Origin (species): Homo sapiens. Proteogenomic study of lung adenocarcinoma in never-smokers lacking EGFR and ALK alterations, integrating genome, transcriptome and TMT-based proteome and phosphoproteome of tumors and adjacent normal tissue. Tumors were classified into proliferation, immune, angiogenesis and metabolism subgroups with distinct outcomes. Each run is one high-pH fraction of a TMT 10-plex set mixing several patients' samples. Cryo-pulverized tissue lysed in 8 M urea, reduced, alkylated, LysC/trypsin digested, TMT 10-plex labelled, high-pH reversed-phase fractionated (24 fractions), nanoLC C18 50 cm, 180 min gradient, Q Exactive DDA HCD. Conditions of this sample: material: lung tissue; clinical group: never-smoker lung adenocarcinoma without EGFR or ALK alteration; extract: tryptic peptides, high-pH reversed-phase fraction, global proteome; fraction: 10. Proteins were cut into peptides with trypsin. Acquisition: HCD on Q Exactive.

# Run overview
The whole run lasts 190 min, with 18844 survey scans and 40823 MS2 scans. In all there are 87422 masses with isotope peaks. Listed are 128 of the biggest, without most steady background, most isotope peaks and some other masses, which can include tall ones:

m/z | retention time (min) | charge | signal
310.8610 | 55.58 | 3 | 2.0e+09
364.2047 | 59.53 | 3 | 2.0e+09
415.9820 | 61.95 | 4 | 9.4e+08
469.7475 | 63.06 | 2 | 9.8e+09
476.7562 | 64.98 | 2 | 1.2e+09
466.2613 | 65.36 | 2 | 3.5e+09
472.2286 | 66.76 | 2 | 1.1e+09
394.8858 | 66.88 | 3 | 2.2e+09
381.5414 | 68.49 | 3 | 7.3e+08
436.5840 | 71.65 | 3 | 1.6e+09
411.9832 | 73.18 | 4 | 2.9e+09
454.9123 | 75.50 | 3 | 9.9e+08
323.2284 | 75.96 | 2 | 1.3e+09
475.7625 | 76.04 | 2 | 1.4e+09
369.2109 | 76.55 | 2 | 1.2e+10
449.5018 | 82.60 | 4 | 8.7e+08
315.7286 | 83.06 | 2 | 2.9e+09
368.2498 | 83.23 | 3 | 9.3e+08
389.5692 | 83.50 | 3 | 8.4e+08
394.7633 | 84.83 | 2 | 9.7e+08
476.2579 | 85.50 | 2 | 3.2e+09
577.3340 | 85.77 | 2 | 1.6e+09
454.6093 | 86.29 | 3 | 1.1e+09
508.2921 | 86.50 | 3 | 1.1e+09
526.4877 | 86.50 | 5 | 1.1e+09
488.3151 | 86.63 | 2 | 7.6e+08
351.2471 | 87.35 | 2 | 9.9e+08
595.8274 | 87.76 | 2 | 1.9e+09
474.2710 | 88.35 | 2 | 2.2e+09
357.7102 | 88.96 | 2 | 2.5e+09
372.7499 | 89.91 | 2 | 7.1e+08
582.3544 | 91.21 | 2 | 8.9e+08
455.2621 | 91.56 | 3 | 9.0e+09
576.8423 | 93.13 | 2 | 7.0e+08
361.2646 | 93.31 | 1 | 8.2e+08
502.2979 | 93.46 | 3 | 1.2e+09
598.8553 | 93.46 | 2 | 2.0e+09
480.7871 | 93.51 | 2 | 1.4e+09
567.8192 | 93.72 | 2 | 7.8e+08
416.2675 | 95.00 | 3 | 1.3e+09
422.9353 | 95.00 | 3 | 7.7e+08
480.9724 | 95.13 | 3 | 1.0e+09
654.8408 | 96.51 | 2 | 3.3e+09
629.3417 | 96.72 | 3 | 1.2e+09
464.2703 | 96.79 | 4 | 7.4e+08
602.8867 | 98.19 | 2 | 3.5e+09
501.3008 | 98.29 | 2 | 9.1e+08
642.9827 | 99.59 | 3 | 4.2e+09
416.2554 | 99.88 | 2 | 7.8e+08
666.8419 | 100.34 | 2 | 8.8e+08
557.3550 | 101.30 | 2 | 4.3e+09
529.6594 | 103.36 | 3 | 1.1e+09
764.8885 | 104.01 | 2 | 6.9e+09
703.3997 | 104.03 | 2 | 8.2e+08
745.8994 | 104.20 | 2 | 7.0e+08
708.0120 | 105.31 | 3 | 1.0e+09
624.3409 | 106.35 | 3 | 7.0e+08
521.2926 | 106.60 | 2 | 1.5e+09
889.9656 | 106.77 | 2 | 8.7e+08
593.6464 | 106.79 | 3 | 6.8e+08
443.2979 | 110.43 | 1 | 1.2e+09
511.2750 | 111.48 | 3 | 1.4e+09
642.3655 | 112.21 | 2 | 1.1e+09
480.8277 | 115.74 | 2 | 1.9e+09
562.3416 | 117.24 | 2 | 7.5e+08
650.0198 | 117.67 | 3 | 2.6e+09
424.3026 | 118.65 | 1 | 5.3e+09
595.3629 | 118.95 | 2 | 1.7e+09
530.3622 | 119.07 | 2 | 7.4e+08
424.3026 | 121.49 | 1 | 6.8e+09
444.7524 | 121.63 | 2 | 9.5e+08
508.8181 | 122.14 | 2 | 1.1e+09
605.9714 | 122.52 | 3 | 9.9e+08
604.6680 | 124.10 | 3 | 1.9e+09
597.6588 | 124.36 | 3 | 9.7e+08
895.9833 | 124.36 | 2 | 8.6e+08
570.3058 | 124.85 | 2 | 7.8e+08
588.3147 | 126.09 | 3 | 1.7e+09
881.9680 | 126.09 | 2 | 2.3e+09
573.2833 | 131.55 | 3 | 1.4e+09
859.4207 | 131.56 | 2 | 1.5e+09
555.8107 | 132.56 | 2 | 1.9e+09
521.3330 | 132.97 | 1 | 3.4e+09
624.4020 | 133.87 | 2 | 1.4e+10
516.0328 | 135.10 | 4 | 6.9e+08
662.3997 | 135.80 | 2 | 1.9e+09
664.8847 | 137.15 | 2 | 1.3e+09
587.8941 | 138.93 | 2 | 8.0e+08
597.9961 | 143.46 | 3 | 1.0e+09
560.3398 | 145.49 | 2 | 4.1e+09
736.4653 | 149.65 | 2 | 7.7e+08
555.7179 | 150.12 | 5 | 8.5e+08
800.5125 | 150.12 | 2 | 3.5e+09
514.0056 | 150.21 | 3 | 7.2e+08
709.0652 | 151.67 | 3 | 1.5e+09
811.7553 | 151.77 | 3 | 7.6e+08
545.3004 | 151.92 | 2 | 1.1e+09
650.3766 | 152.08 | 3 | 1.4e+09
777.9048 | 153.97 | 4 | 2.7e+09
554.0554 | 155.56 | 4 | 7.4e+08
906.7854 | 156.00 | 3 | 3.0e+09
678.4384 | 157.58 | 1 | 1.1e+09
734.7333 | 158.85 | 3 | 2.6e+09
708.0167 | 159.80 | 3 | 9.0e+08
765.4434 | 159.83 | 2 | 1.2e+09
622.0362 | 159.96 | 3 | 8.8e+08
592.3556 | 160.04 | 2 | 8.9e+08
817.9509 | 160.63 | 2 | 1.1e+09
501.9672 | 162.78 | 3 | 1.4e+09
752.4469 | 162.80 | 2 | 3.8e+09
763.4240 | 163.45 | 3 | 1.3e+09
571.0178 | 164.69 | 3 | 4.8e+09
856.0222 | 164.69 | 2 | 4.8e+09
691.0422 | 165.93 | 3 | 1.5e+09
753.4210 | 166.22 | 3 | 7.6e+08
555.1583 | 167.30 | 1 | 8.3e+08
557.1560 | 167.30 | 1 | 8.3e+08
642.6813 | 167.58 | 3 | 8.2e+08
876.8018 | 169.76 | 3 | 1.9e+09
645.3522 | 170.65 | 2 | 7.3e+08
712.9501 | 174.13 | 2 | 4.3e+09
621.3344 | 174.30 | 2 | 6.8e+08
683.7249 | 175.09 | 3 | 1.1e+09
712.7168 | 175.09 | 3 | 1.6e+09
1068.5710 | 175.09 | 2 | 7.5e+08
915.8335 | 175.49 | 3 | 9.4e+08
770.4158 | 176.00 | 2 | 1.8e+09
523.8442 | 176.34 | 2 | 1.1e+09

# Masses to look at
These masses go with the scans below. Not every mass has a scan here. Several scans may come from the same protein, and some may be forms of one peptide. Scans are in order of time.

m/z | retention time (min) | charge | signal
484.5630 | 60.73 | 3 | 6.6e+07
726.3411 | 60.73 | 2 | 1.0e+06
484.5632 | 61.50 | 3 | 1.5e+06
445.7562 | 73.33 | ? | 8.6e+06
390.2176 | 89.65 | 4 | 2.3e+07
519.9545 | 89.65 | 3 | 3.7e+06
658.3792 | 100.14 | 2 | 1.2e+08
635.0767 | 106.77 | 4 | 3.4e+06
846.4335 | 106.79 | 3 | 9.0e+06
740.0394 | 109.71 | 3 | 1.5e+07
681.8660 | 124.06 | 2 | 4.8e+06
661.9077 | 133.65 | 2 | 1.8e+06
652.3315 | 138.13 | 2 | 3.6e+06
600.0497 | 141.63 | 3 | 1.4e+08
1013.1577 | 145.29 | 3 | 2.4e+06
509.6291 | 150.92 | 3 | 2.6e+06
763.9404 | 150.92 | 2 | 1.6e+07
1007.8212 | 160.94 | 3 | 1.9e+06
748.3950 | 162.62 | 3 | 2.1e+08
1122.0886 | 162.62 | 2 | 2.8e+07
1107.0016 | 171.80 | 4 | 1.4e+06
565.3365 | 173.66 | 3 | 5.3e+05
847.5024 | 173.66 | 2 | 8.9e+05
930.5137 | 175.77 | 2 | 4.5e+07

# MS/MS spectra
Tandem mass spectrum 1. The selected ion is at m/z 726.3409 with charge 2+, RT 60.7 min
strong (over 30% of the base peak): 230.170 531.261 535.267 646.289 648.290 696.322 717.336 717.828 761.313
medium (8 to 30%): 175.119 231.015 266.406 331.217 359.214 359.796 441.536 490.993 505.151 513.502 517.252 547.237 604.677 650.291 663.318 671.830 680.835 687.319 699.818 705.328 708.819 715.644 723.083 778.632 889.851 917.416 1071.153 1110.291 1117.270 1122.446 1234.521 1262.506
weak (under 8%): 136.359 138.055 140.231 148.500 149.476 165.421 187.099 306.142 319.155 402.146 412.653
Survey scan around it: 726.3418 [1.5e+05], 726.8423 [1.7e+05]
Suggested sequence: (+229.16)-EGDDDRTVC(+57.02)R, 95%
Source protein: Clusterin (CLU, P10909)
Peak assignments: y1 175.119; y4 535.267; y9++ 547.237; b1 359.214; b3 531.261; b4 646.289; b5 761.313; b6 917.416; y4-H2O 517.252; a1 331.217; parent-H2O++ 717.336; parent-NH3++ 717.828; cleaved tag 230.170

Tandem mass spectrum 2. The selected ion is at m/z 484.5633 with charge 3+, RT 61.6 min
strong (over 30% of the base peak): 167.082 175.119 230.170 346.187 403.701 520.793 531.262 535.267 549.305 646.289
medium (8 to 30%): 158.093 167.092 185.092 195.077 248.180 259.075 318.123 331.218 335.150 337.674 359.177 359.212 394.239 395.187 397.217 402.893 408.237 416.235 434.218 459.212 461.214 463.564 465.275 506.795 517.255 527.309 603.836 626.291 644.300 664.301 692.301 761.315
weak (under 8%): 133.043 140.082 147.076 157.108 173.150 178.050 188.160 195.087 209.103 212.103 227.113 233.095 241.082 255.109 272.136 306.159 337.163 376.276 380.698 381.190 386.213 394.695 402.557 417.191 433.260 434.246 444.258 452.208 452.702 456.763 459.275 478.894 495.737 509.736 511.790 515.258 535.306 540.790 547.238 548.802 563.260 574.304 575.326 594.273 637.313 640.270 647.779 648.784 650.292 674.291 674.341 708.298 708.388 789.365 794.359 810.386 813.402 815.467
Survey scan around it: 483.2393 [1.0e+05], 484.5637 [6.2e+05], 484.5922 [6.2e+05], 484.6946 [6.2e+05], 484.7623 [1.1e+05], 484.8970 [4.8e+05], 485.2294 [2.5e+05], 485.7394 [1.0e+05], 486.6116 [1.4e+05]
The same neutral mass as scan 1, at another charge. The peaks in common include scan 1's b1, b3, b4, b5, y1, y4 and y9++.
Suggested sequence: (+229.16)-EGDDDRTVC(+57.02)R, 99%
Source protein: Clusterin (CLU, P10909)
Peak assignments: y1 175.119; y2 335.150; y3 434.218; y4 535.267; y5++ 346.187; y6++ 403.701; y7++ 461.214; y9++ 547.238; b1 359.212; b2 416.235; b3 531.262; b4 646.289; b5 761.315; b6++ 459.212; b7++ 509.736; y1-H2O 157.108; y1-NH3 158.093; y2-NH3 318.123; y3-NH3 417.191; y4-H2O 517.255; y5-NH3 674.341; y5-NH3++ 337.674; y6-NH3 789.365; y6-H2O++ 394.695; y6-NH3++ 395.187; y7-H2O++ 452.208; y7-NH3++ 452.702; a1 331.218; internal DR 272.136; imm(C(cam)) 133.043; cleaved tag 230.170

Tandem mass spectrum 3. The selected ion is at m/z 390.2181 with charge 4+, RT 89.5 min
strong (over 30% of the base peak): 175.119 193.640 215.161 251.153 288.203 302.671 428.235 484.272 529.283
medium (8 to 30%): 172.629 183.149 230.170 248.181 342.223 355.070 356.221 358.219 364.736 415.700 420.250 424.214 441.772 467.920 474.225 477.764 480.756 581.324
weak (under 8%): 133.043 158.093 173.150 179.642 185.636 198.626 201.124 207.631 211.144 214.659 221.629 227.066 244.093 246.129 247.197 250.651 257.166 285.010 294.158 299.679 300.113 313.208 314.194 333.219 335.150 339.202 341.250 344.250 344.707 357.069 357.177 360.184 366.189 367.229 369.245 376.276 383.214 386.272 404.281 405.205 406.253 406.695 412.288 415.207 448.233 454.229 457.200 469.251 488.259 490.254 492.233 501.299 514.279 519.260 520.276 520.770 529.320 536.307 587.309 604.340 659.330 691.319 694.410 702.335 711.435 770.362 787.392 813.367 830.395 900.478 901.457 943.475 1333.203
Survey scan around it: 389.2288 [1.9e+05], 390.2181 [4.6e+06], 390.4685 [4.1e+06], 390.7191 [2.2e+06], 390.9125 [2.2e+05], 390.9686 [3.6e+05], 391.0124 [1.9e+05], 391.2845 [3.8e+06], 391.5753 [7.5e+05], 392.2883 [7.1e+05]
Suggested sequence: (+229.16)-RDPLQDIC(+57.02)RR, 99%
Source protein: Glucose 1,6-bisphosphate synthase (PGM2L1, Q6PCE3)
Peak assignments: y1 175.119; y3++ 246.129; y4 604.340; y4++ 302.671; y5++ 360.184; y6++ 424.214; y7++ 480.756; y8++ 529.283; b1 386.272; b1++ 193.640; b2 501.299; b2++ 251.153; b3++ 299.679; b4 711.435; b4++ 356.221; b5++ 420.250; b6++ 477.764; y1-NH3 158.093; y2-H2O 313.208; y2-NH3 314.194; y3-NH3 474.225; y4-NH3 587.309; y4-NH3++ 294.158; y5-NH3 702.335; y6-NH3 830.395; y6-H2O++ 415.207; y6-NH3++ 415.700; y7-NH3 943.475; y8-H2O++ 520.276; y8-NH3++ 520.770; b2-NH3 484.272; b3-NH3 581.324; b4-NH3 694.410; b6-NH3++ 469.251; internal PL-CO 183.149; internal PL 211.144; internal QD 244.093; internal PLQ 339.202; internal LQD 357.177; internal DPLQ 454.229; imm(C(cam)) 133.043; cleaved tag 230.170

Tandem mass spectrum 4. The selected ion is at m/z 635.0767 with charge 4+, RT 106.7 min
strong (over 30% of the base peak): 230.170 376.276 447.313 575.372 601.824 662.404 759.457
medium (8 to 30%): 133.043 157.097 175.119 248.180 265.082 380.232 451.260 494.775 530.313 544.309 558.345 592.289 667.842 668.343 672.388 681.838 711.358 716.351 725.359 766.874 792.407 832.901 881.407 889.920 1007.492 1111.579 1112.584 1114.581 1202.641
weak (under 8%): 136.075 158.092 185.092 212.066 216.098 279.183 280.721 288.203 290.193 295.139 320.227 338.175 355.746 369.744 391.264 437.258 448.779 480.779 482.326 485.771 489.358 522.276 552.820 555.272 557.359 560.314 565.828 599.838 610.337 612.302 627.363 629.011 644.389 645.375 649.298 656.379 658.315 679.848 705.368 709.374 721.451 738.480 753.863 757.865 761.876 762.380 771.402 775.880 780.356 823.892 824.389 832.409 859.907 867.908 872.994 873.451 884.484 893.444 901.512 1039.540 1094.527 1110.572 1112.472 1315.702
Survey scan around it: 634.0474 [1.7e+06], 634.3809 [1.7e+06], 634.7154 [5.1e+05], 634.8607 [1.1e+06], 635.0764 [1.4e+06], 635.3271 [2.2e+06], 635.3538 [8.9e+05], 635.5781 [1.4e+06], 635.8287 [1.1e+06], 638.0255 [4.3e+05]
Suggested sequence: (+229.16)-C(+57.02)REILSVDC(+57.02)STNNPSQAK(+229.16), 99%
Source protein: Clusterin (CLU, P10909)
Peak assignments: y1 376.276; y2 447.313; y3 575.372; y4 662.404; y5 759.457; y5++ 380.232; b3++ 338.175; b5 901.512; b5++ 451.260; b6++ 494.775; b7++ 544.309; b8 1202.641; b8++ 601.824; b9++ 681.838; b10++ 725.359; b11++ 775.880; b12++ 832.901; b13++ 889.920; y3-H2O 557.359; y3-NH3 558.345; y4-H2O 644.389; y4-NH3 645.375; b3-NH3 658.315; b4-NH3 771.402; b5-NH3 884.484; b6-H2O++ 485.771; b10-H2O++ 716.351; b11-H2O++ 766.874; b12-H2O++ 823.892; b12-NH3++ 824.389; b13-NH3++ 881.407; internal PS-CO 157.097; internal PS 185.092; internal TN 216.098; imm(C(cam)) 133.043; cleaved tag 230.170

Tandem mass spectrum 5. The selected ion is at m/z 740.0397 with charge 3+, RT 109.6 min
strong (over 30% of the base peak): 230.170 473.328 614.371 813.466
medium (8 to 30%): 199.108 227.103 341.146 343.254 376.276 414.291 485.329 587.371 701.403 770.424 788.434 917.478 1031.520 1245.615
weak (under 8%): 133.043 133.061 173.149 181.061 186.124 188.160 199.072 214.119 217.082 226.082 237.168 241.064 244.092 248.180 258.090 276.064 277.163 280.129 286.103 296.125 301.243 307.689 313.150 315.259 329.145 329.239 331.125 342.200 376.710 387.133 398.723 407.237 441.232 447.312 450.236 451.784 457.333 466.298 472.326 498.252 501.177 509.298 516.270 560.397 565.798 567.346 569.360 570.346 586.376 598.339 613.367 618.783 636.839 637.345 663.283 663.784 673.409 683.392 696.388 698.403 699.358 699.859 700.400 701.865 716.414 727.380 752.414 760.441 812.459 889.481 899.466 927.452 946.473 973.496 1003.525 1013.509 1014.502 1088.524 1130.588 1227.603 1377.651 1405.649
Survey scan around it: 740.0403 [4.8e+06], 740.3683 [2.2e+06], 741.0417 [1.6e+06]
Suggested sequence: (+229.16)-IAAESSENVDC(+57.02)PENPK(+229.16), 99%
Source protein: Leucine-rich repeat flightless-interacting protein 1 (LRRFIP1, Q32MZ4)
Peak assignments: y1 376.276; y2 473.328; y2++ 237.168; y3 587.371; y4 716.414; y5 813.466; y5++ 407.237; y6 973.496; y7 1088.524; b1 343.254; b2 414.291; b3 485.329; b4 614.371; b5 701.403; b6 788.434; b7 917.478; b8 1031.520; b9 1130.588; b10 1245.615; b11 1405.649; y3-H2O 569.360; y3-NH3 570.346; y4-H2O 698.403; y5-NH3++ 398.723; b5-H2O 683.392; b6-H2O 770.424; b7-H2O 899.466; b8-H2O 1013.509; b8-NH3 1014.502; b10-H2O 1227.603; a1 315.259; a3 457.333; a4 586.376; a5 673.409; a6 760.441; a7 889.481; a8 1003.525; a11 1377.651; internal NV-CO 186.124; internal ES-H2O 199.072; internal PE-CO 199.108; internal NV 214.119; internal ES 217.082; internal EN-H2O 226.082; internal PE 227.103; internal EN 244.092; internal C(+57.02)P 258.090; internal DC(+57.02) 276.064; internal NVD 329.145; internal SEN 331.125; internal PEN 341.146; internal C(+57.02)PE 387.133; internal C(+57.02)PEN 501.177; imm(C(cam)) 133.043; cleaved tag 230.170

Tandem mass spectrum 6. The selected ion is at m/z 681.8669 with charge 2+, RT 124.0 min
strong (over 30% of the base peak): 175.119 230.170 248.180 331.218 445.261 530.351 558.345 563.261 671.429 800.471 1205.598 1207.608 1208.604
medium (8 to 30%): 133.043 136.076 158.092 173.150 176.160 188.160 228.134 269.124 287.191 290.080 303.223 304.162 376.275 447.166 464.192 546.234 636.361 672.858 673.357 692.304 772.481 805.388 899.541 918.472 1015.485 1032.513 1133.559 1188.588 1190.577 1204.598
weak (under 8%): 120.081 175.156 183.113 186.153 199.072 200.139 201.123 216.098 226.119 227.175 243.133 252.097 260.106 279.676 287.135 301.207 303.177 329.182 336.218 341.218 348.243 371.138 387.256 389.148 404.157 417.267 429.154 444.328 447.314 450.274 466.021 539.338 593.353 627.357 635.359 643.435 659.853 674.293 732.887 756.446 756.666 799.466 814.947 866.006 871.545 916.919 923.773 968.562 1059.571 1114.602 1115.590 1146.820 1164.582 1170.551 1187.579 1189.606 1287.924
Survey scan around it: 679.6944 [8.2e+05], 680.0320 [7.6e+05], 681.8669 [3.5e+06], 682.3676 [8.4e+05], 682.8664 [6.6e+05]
Suggested sequence: (+229.16)-TNLLQ(+0.98)VC(+57.02)ER, 99%
Source protein: Vinculin (VCL, P18206)
Peak assignments: y1 175.119; y2 304.162; y3 464.192; y4 563.261; y5 692.304; y6 805.388; y7 918.472; y8 1032.513; b1 331.218; b2 445.261; b3 558.345; b4 671.429; b5 800.471; b6 899.541; b7 1059.571; y1-NH3 158.092; y2-NH3 287.135; y3-NH3 447.166; y4-NH3 546.234; y5-H2O 674.293; y8-NH3 1015.485; a1 303.223; a2 417.267; a3 530.351; a4 643.435; a5 772.481; a6 871.545; parent-H2O++ 672.858; parent-NH3++ 673.357; internal NL-CO 200.139; internal LL 227.175; internal NL 228.134; internal LQ(+0.98) 243.133; internal VC(+57.02) 260.106; internal C(+57.02)E 290.080; internal NLL 341.218; internal Q(+0.98)VC(+57.02) 389.148; imm(C(cam)) 133.043; cleaved tag 230.170

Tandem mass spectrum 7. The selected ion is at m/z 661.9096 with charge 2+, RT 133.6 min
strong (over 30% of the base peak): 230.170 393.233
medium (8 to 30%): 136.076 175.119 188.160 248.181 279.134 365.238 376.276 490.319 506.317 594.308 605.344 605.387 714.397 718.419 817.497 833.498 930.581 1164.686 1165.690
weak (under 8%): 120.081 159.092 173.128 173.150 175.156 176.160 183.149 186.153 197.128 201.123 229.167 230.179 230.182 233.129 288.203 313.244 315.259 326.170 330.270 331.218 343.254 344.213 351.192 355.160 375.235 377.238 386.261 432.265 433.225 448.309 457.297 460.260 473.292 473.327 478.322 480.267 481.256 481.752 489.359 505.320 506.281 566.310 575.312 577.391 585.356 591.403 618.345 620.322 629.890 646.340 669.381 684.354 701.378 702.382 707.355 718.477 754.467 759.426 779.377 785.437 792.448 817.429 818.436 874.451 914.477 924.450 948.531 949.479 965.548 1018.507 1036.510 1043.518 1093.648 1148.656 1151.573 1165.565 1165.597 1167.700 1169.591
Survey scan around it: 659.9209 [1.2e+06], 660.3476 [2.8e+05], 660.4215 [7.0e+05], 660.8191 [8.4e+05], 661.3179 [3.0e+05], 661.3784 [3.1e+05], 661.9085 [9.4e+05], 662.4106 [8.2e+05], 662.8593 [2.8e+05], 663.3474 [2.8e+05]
Suggested sequence: (+229.16)-YLVIDNK(+229.16), 99%
Source protein: Serine-protein kinase ATM (ATM, Q13315)
Peak assignments: y1 376.276; y2 490.319; y3 605.344; y5 817.497; y6 930.581; b1 393.233; b2 506.317; b3 605.387; b4 718.477; b5 833.498; y2-NH3 473.292; a1 365.238; a2 478.322; a3 577.391; imm(Y) 136.076; cleaved tag 230.170

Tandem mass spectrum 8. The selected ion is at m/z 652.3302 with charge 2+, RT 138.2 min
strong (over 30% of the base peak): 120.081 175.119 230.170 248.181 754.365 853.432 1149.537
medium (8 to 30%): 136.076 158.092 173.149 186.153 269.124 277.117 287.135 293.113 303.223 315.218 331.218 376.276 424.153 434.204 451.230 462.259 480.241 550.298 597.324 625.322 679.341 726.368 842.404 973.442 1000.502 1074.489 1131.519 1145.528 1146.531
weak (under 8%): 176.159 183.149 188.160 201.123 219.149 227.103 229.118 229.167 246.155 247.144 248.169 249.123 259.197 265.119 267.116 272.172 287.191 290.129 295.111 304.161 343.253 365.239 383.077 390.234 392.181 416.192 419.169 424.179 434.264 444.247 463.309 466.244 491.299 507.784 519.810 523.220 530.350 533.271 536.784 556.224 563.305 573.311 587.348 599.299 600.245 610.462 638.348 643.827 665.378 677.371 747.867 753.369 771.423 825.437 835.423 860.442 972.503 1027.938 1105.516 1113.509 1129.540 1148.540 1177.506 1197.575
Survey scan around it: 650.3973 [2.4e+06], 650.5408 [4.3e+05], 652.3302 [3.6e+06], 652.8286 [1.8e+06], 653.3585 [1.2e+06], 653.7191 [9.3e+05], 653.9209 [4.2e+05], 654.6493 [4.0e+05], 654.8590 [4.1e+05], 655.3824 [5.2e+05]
Suggested sequence: (+229.16)-TMYEVFQ(+0.98)R, 99%
Source protein: Long-chain-fatty-acid--CoA ligase 5 (ACSL5, Q9ULC5)
Peak assignments: y1 175.119; y2 304.161; y3 451.230; y4 550.298; y5 679.341; y6 842.404; y7 973.442; b1 331.218; b2 462.259; b3 625.322; b4 754.365; b5 853.432; b6 1000.502; b7 1129.540; y1-NH3 158.092; y2-NH3 287.135; y3-NH3 434.204; y4-NH3 533.271; b2-H2O 444.247; b5-H2O 835.423; a1 303.223; a2 434.264; a3 597.324; a4 726.368; a5 825.437; a6 972.503; internal EV-CO 201.123; internal VF-CO 219.149; internal EV 229.118; internal VF 247.144; internal FQ(+0.98)-CO 249.123; internal YE-CO 265.119; internal MY-CO 267.116; internal FQ(+0.98) 277.117; internal YE 293.113; internal MY 295.111; internal YEV 392.181; internal MYE 424.153; internal MYEV 523.220; imm(F) 120.081; imm(Y) 136.076; cleaved tag 230.170

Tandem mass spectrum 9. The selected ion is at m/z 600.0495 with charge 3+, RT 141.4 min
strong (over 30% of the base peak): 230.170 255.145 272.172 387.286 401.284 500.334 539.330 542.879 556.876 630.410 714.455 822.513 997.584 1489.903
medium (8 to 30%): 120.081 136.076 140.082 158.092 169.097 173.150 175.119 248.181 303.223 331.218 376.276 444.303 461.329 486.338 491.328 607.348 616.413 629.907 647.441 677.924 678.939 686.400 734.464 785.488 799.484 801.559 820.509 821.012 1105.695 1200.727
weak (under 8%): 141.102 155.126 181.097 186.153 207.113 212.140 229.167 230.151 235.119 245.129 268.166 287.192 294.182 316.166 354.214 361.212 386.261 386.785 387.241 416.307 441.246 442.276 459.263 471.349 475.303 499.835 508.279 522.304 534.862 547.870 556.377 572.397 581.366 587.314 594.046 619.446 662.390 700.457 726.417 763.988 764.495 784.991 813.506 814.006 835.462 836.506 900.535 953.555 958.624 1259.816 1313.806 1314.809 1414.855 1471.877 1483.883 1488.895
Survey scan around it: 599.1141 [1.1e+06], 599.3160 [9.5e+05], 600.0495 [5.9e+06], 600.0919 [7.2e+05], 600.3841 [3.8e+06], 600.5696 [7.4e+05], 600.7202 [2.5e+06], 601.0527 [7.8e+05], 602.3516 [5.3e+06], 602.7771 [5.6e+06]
Suggested sequence: (+229.16)-TLK(+229.16)PTLFPAVPR, 99%
Source protein: Long-chain-fatty-acid--CoA ligase 5 (ACSL5, Q9ULC5)
Peak assignments: y1 175.119; y2 272.172; y4 442.276; y5 539.330; y6 686.400; y7 799.484; y8 900.535; y9 997.584; y10++ 677.924; y11++ 734.464; b1 331.218; b2 444.303; b3 801.559; b3++ 401.284; b5++ 500.334; b6++ 556.876; b7 1259.816; b7++ 630.410; b8++ 678.939; b9++ 714.455; b10++ 763.988; y1-NH3 158.092; y2-NH3 255.145; y3-NH3 354.214; y5-NH3 522.304; b5-H2O++ 491.328; b6-H2O++ 547.870; a1 303.223; a2 416.307; parent-H2O+++ 594.046; internal PA-CO 141.102; internal PA 169.097; internal FP 245.129; internal PAV 268.166; internal FPA 316.166; internal PTLF 459.263; internal LK(+229.16) 471.349; imm(F) 120.081; cleaved tag 230.170; b10++ M+1 764.495

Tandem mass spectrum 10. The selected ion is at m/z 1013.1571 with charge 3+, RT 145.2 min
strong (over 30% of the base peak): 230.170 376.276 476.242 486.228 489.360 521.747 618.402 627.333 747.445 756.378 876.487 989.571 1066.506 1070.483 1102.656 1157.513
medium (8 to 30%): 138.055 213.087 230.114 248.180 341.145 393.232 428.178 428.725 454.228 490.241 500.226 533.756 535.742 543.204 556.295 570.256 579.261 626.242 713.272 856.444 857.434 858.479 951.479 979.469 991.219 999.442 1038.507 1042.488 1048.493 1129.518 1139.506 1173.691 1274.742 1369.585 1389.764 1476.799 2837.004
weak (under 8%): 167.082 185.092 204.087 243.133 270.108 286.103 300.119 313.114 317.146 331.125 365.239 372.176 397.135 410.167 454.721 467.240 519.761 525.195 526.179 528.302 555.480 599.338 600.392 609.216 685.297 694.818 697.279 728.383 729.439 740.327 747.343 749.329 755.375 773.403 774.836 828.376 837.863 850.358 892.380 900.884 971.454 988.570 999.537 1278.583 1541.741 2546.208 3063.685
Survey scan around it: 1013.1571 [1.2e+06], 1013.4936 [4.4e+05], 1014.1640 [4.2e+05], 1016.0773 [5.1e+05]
Suggested sequence: (+229.16)-YYAEM(+15.99)C(+57.02)ASPDQSDTALLEEELK(+229.16), 99%
Source protein: Glucose 1,6-bisphosphate synthase (PGM2L1, Q6PCE3)
Peak assignments: y1 376.276; y2 489.360; y3 618.402; y4 747.445; y5 876.487; y6 989.571; y7 1102.656; y8 1173.691; y9 1274.742; y10 1389.764; y11 1476.799; b1 393.232; b2 556.295; b3 627.333; b4 756.378; y3-H2O 600.392; y4-H2O 729.439; y5-H2O 858.479; b6-CH4SO 999.442; b7-CH4SO 1070.483; b8-CH4SO 1157.513; b10-CH4SO 1369.585; a1 365.239; a2 528.302; a3 599.338; a4 728.383; internal SP-H2O 167.082; internal SP 185.092; internal PD 213.087; internal LE 243.133; internal SPD 300.119; internal DQS-H2O 313.114; internal DQS 331.125; internal PDQ 341.145; internal LEE 372.176; internal SPDQ 428.178; internal PDQSD 543.204; cleaved tag 230.170

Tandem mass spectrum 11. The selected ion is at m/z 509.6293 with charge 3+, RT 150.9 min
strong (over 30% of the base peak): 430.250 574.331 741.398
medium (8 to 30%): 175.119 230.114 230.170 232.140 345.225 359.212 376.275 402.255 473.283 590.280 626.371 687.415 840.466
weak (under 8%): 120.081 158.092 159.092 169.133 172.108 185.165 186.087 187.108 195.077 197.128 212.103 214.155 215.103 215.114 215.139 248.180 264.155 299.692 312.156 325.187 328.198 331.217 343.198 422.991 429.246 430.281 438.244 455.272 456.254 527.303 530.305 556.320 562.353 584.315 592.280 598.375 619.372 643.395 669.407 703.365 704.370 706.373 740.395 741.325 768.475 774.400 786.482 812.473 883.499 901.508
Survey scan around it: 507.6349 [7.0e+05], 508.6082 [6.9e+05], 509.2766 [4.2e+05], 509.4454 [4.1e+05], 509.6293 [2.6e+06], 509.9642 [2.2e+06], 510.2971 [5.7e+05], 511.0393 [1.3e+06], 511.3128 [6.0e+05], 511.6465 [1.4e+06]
Suggested sequence: (+229.16)-EAPVDVLTQIGR, 99%
Source protein: Voltage-gated monoatomic cation channel TMEM109 (TMEM109, Q9BVC6)
Peak assignments: y1 175.119; y2 232.140; y3 345.225; y4 473.283; y5 574.331; y6 687.415; y7 786.482; y8 901.508; b1 359.212; b2 430.250; b3 527.303; b4 626.371; b5 741.398; b6 840.466; y1-NH3 158.092; y2-NH3 215.114; y3-NH3 328.198; y4-H2O 455.272; y4-NH3 456.254; y5-H2O 556.320; y6-H2O 669.407; y7-H2O 768.475; y8-H2O 883.499; a1 331.217; a2 402.255; a4 598.375; a6 812.473; internal PV-CO 169.133; internal VD-CO 187.108; internal PV 197.128; internal TQ-H2O 212.103; internal VD 215.103; internal LT 215.139; internal TQ 230.114; internal PVD 312.156; internal LTQ-H2O 325.187; internal LTQ 343.198; cleaved tag 230.170

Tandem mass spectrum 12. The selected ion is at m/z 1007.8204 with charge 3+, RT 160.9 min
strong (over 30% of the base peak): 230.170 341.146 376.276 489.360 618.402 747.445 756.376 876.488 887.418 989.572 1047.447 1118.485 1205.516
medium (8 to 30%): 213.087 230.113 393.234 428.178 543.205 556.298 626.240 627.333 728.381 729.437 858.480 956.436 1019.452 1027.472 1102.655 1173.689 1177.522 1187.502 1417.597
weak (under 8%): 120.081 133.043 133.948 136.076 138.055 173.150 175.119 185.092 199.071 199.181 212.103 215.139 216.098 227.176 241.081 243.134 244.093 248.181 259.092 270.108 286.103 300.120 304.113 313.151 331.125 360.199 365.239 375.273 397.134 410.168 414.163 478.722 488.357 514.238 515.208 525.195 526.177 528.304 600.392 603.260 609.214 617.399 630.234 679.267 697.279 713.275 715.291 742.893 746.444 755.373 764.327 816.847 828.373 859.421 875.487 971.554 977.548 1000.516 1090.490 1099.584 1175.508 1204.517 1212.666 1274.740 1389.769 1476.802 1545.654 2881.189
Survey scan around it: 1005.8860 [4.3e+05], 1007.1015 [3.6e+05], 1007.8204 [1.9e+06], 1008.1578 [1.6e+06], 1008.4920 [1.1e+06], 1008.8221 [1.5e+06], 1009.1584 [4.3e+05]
Compared with scan 10, this peptide measures about 16.01 Da lighter. Shared peaks include scan 10's y4, y5, y6, y7, y8, y9, y10 and y11.
Suggested sequence: (+229.16)-YYAEMC(+57.02)ASPDQSDTALLEEELK(+229.16), 99%
Source protein: Glucose 1,6-bisphosphate synthase (PGM2L1, Q6PCE3)
Peak assignments: y1 376.276; y2 489.360; y3 618.402; y4 747.445; y5 876.488; y6 989.572; y7 1102.655; y8 1173.689; y9 1274.740; y10 1389.769; y11 1476.802; b1 393.234; b2 556.298; b3 627.333; b4 756.376; b5 887.418; b6 1047.447; b7 1118.485; b8 1205.516; b10 1417.597; b11 1545.654; y3-H2O 600.392; y4-H2O 729.437; y5-H2O 858.480; y6-H2O 971.554; b8-H2O 1187.502; a1 365.239; a2 528.304; a4 728.381; a5 859.421; a6 1019.452; a7 1090.490; a8 1177.522; internal SP 185.092; internal LL-CO 199.181; internal PD 213.087; internal LE-CO 215.139; internal QS 216.098; internal LL 227.176; internal EE-H2O 241.081; internal LE 243.134; internal DQ 244.093; internal EE 259.092; internal SDT-H2O 286.103; internal SPD 300.120; internal SDT 304.113; internal DQS 331.125; internal PDQ 341.146; internal SPDQ 428.178; internal PDQSD 543.205; imm(C(cam)) 133.043; imm(Y) 136.076; cleaved tag 230.170

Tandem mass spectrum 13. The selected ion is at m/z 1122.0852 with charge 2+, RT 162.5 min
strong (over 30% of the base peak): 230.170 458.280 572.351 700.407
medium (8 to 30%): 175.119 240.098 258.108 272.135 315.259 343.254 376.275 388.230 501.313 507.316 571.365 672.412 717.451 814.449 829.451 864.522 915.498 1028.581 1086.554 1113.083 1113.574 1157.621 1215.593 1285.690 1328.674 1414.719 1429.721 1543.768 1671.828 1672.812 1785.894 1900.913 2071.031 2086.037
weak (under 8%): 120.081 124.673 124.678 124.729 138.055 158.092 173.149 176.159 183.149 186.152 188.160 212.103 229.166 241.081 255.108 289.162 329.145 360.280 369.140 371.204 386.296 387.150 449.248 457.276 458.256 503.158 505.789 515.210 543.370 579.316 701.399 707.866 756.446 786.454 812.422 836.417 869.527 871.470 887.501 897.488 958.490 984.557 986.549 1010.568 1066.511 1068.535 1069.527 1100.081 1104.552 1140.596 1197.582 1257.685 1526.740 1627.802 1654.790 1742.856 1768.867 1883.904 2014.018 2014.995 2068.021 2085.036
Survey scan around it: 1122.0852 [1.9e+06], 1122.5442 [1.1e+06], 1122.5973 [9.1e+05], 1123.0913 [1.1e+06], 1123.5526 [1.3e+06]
Suggested sequence: (+229.16)-IDLENTLEQEQEALVNR, 99%
Source protein: Coiled-coil domain-containing protein 6 (CCDC6, Q16204)
Peak assignments: y1 175.119; y2 289.162; y3 388.230; y4 501.313; y5 572.351; y6 701.399; y7 829.451; y8 958.490; y9 1086.554; y10 1215.593; y11 1328.674; y12 1429.721; y13 1543.768; y14 1672.812; y15 1785.894; y16 1900.913; b1 343.254; b2 458.280; b3 571.365; b4 700.407; b5 814.449; b6 915.498; b7 1028.581; b8 1157.621; b9 1285.690; b10 1414.719; b12 1671.828; b13 1742.856; y1-NH3 158.092; y2-NH3 272.135; y3-NH3 371.204; y7-NH3 812.422; y9-H2O 1068.535; y9-NH3 1069.527; y10-H2O 1197.582; y13-NH3 1526.740; y15-NH3 1768.867; y16-NH3 1883.904; b6-H2O 897.488; b7-H2O 1010.568; b8-NH3 1140.596; b12-NH3 1654.790; a1 315.259; a3 543.370; a4 672.412; a5 786.454; a6 887.501; a9 1257.685; parent-H2O++ 1113.083; parent-NH3++ 1113.574; internal EQ-H2O 240.098; internal EQ 258.108; internal QEA 329.145; internal EQE-H2O 369.140; internal EQE 387.150; internal EQEQ 515.210; cleaved tag 230.170

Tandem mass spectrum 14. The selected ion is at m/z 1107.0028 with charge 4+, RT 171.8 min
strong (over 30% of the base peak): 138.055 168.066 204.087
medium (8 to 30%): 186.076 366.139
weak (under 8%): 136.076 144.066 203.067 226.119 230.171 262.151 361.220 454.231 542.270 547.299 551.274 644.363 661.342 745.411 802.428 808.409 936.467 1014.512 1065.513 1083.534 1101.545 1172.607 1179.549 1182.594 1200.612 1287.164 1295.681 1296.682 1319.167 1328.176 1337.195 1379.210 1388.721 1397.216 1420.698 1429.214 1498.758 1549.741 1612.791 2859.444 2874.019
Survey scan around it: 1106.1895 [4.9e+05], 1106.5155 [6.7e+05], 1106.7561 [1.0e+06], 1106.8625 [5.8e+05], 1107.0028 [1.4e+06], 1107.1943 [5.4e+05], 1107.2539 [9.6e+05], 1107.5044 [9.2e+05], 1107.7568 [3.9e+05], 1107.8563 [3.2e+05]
Suggested sequence: not identified

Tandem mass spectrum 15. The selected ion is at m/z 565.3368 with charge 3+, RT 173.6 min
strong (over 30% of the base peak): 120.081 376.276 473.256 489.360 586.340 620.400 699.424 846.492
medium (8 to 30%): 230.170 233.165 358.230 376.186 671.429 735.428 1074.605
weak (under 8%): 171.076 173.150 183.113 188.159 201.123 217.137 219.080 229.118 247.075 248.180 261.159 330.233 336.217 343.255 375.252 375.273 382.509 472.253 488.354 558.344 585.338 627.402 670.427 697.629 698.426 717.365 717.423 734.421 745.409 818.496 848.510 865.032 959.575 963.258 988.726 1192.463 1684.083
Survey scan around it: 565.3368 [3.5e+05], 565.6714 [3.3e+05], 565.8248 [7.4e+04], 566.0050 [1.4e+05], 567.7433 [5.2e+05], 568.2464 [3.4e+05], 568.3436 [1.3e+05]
Suggested sequence: (+229.16)-QDLLFLDMLK(+229.16), 99%
Source protein: Serine-protein kinase ATM (ATM, Q13315)
Peak assignments: y1 376.276; y2 489.360; y3 620.400; y4 735.428; y5 848.510; b1 358.230; b2 473.256; b3 586.340; b4 699.424; b5 846.492; b6 959.575; b7 1074.605; y4-H2O 717.423; a1 330.233; a3 558.344; a4 671.429; a5 818.496; internal DL-CO 201.123; internal DM-CO 219.080; internal DL 229.118; internal LF-CO 233.165; internal DM 247.075; internal LF 261.159; internal FLD 376.186; imm(F) 120.081; cleaved tag 230.170

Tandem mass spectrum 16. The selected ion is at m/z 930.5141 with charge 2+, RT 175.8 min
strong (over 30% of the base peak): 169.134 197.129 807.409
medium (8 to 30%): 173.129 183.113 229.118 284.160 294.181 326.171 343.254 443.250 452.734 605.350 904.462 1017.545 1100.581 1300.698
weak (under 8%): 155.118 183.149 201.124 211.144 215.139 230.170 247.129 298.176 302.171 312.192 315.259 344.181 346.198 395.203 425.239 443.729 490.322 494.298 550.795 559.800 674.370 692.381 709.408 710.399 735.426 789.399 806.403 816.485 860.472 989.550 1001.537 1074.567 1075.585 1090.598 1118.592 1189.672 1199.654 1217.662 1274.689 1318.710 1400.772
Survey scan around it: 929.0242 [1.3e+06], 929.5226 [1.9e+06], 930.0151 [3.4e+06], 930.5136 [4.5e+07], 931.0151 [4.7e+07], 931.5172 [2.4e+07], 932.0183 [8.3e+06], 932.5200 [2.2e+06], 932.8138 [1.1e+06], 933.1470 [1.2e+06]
Suggested sequence: (+229.16)-LFDSDPITVTVPVEV, 99%
Source protein: Clusterin (CLU, P10909)
Peak assignments: y2 247.129; y3 346.198; y4 443.250; b1 343.254; b2 490.322; b3 605.350; b4 692.381; b5 807.409; b6 904.462; b7 1017.545; b8 1118.592; b9 1217.662; b10 1318.710; y2-H2O 229.118; y4-H2O 425.239; b4-H2O 674.370; b5-H2O 789.399; b8-H2O 1100.581; b9-H2O 1199.654; b10-H2O 1300.698; a1 315.259; a7 989.550; a8 1090.598; a9 1189.672; internal VP-CO 169.134; internal TV-CO 173.129; internal TV-H2O 183.113; internal PI-CO 183.149; internal VP 197.129; internal TV 201.124; internal PI 211.144; internal IT 215.139; internal TVT-H2O 284.160; internal PIT-H2O 294.181; internal TVP 298.176; internal TVT 302.171; internal PIT 312.192; internal DPI 326.171; cleaved tag 230.170

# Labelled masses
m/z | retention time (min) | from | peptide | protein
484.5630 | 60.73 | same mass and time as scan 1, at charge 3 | (+229.16)-EGDDDRTVC(+57.02)R | CLU
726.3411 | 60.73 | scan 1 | (+229.16)-EGDDDRTVC(+57.02)R | CLU
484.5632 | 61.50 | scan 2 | (+229.16)-EGDDDRTVC(+57.02)R | CLU
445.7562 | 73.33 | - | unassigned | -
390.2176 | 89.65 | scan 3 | (+229.16)-RDPLQDIC(+57.02)RR | PGM2L1
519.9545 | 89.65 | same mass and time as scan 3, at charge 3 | (+229.16)-RDPLQDIC(+57.02)RR | PGM2L1
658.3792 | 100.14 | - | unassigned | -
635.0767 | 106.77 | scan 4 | (+229.16)-C(+57.02)REILSVDC(+57.02)STNNPSQAK(+229.16) | CLU
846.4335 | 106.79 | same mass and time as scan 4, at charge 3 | (+229.16)-C(+57.02)REILSVDC(+57.02)STNNPSQAK(+229.16) | CLU
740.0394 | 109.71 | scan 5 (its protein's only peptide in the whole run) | (+229.16)-IAAESSENVDC(+57.02)PENPK(+229.16) | LRRFIP1 (rests on one peptide)
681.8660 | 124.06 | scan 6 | (+229.16)-TNLLQ(+0.98)VC(+57.02)ER | VCL
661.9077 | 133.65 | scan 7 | (+229.16)-YLVIDNK(+229.16) | ATM
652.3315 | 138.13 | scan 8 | (+229.16)-TMYEVFQ(+0.98)R | ACSL5
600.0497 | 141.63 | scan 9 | (+229.16)-TLK(+229.16)PTLFPAVPR | ACSL5
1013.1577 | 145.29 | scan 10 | (+229.16)-YYAEM(+15.99)C(+57.02)ASPDQSDTALLEEELK(+229.16) | PGM2L1
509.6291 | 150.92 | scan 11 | (+229.16)-EAPVDVLTQIGR | TMEM109
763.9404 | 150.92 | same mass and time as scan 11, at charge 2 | (+229.16)-EAPVDVLTQIGR | TMEM109
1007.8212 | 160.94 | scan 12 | (+229.16)-YYAEMC(+57.02)ASPDQSDTALLEEELK(+229.16) | PGM2L1
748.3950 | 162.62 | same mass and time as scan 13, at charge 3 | (+229.16)-IDLENTLEQEQEALVNR | CCDC6
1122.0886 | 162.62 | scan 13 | (+229.16)-IDLENTLEQEQEALVNR | CCDC6
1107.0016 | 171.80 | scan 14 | unassigned | -
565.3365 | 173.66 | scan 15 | (+229.16)-QDLLFLDMLK(+229.16) | ATM
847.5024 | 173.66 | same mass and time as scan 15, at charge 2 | (+229.16)-QDLLFLDMLK(+229.16) | ATM
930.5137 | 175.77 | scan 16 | (+229.16)-LFDSDPITVTVPVEV | CLU

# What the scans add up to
- Scans 1, 2, 4 and 16: 3 peptides of Clusterin (CLU, P10909). These scans cover residues 277-286, 305-322 and 409-423 of its 449 residues.
- Scans 3, 10 and 12: 2 peptides of Glucose 1,6-bisphosphate synthase (PGM2L1, Q6PCE3). These scans cover residues 229-238 and 578-599 of its 622 residues.
- Scans 7 and 15: 2 peptides of Serine-protein kinase ATM (ATM, Q13315). These scans cover residues 893-902 and 1544-1550 of its 3056 residues.
- Scans 8 and 9: 2 peptides of Long-chain-fatty-acid--CoA ligase 5 (ACSL5, Q9ULC5). These scans cover residues 76-83 and 342-353 of its 683 residues.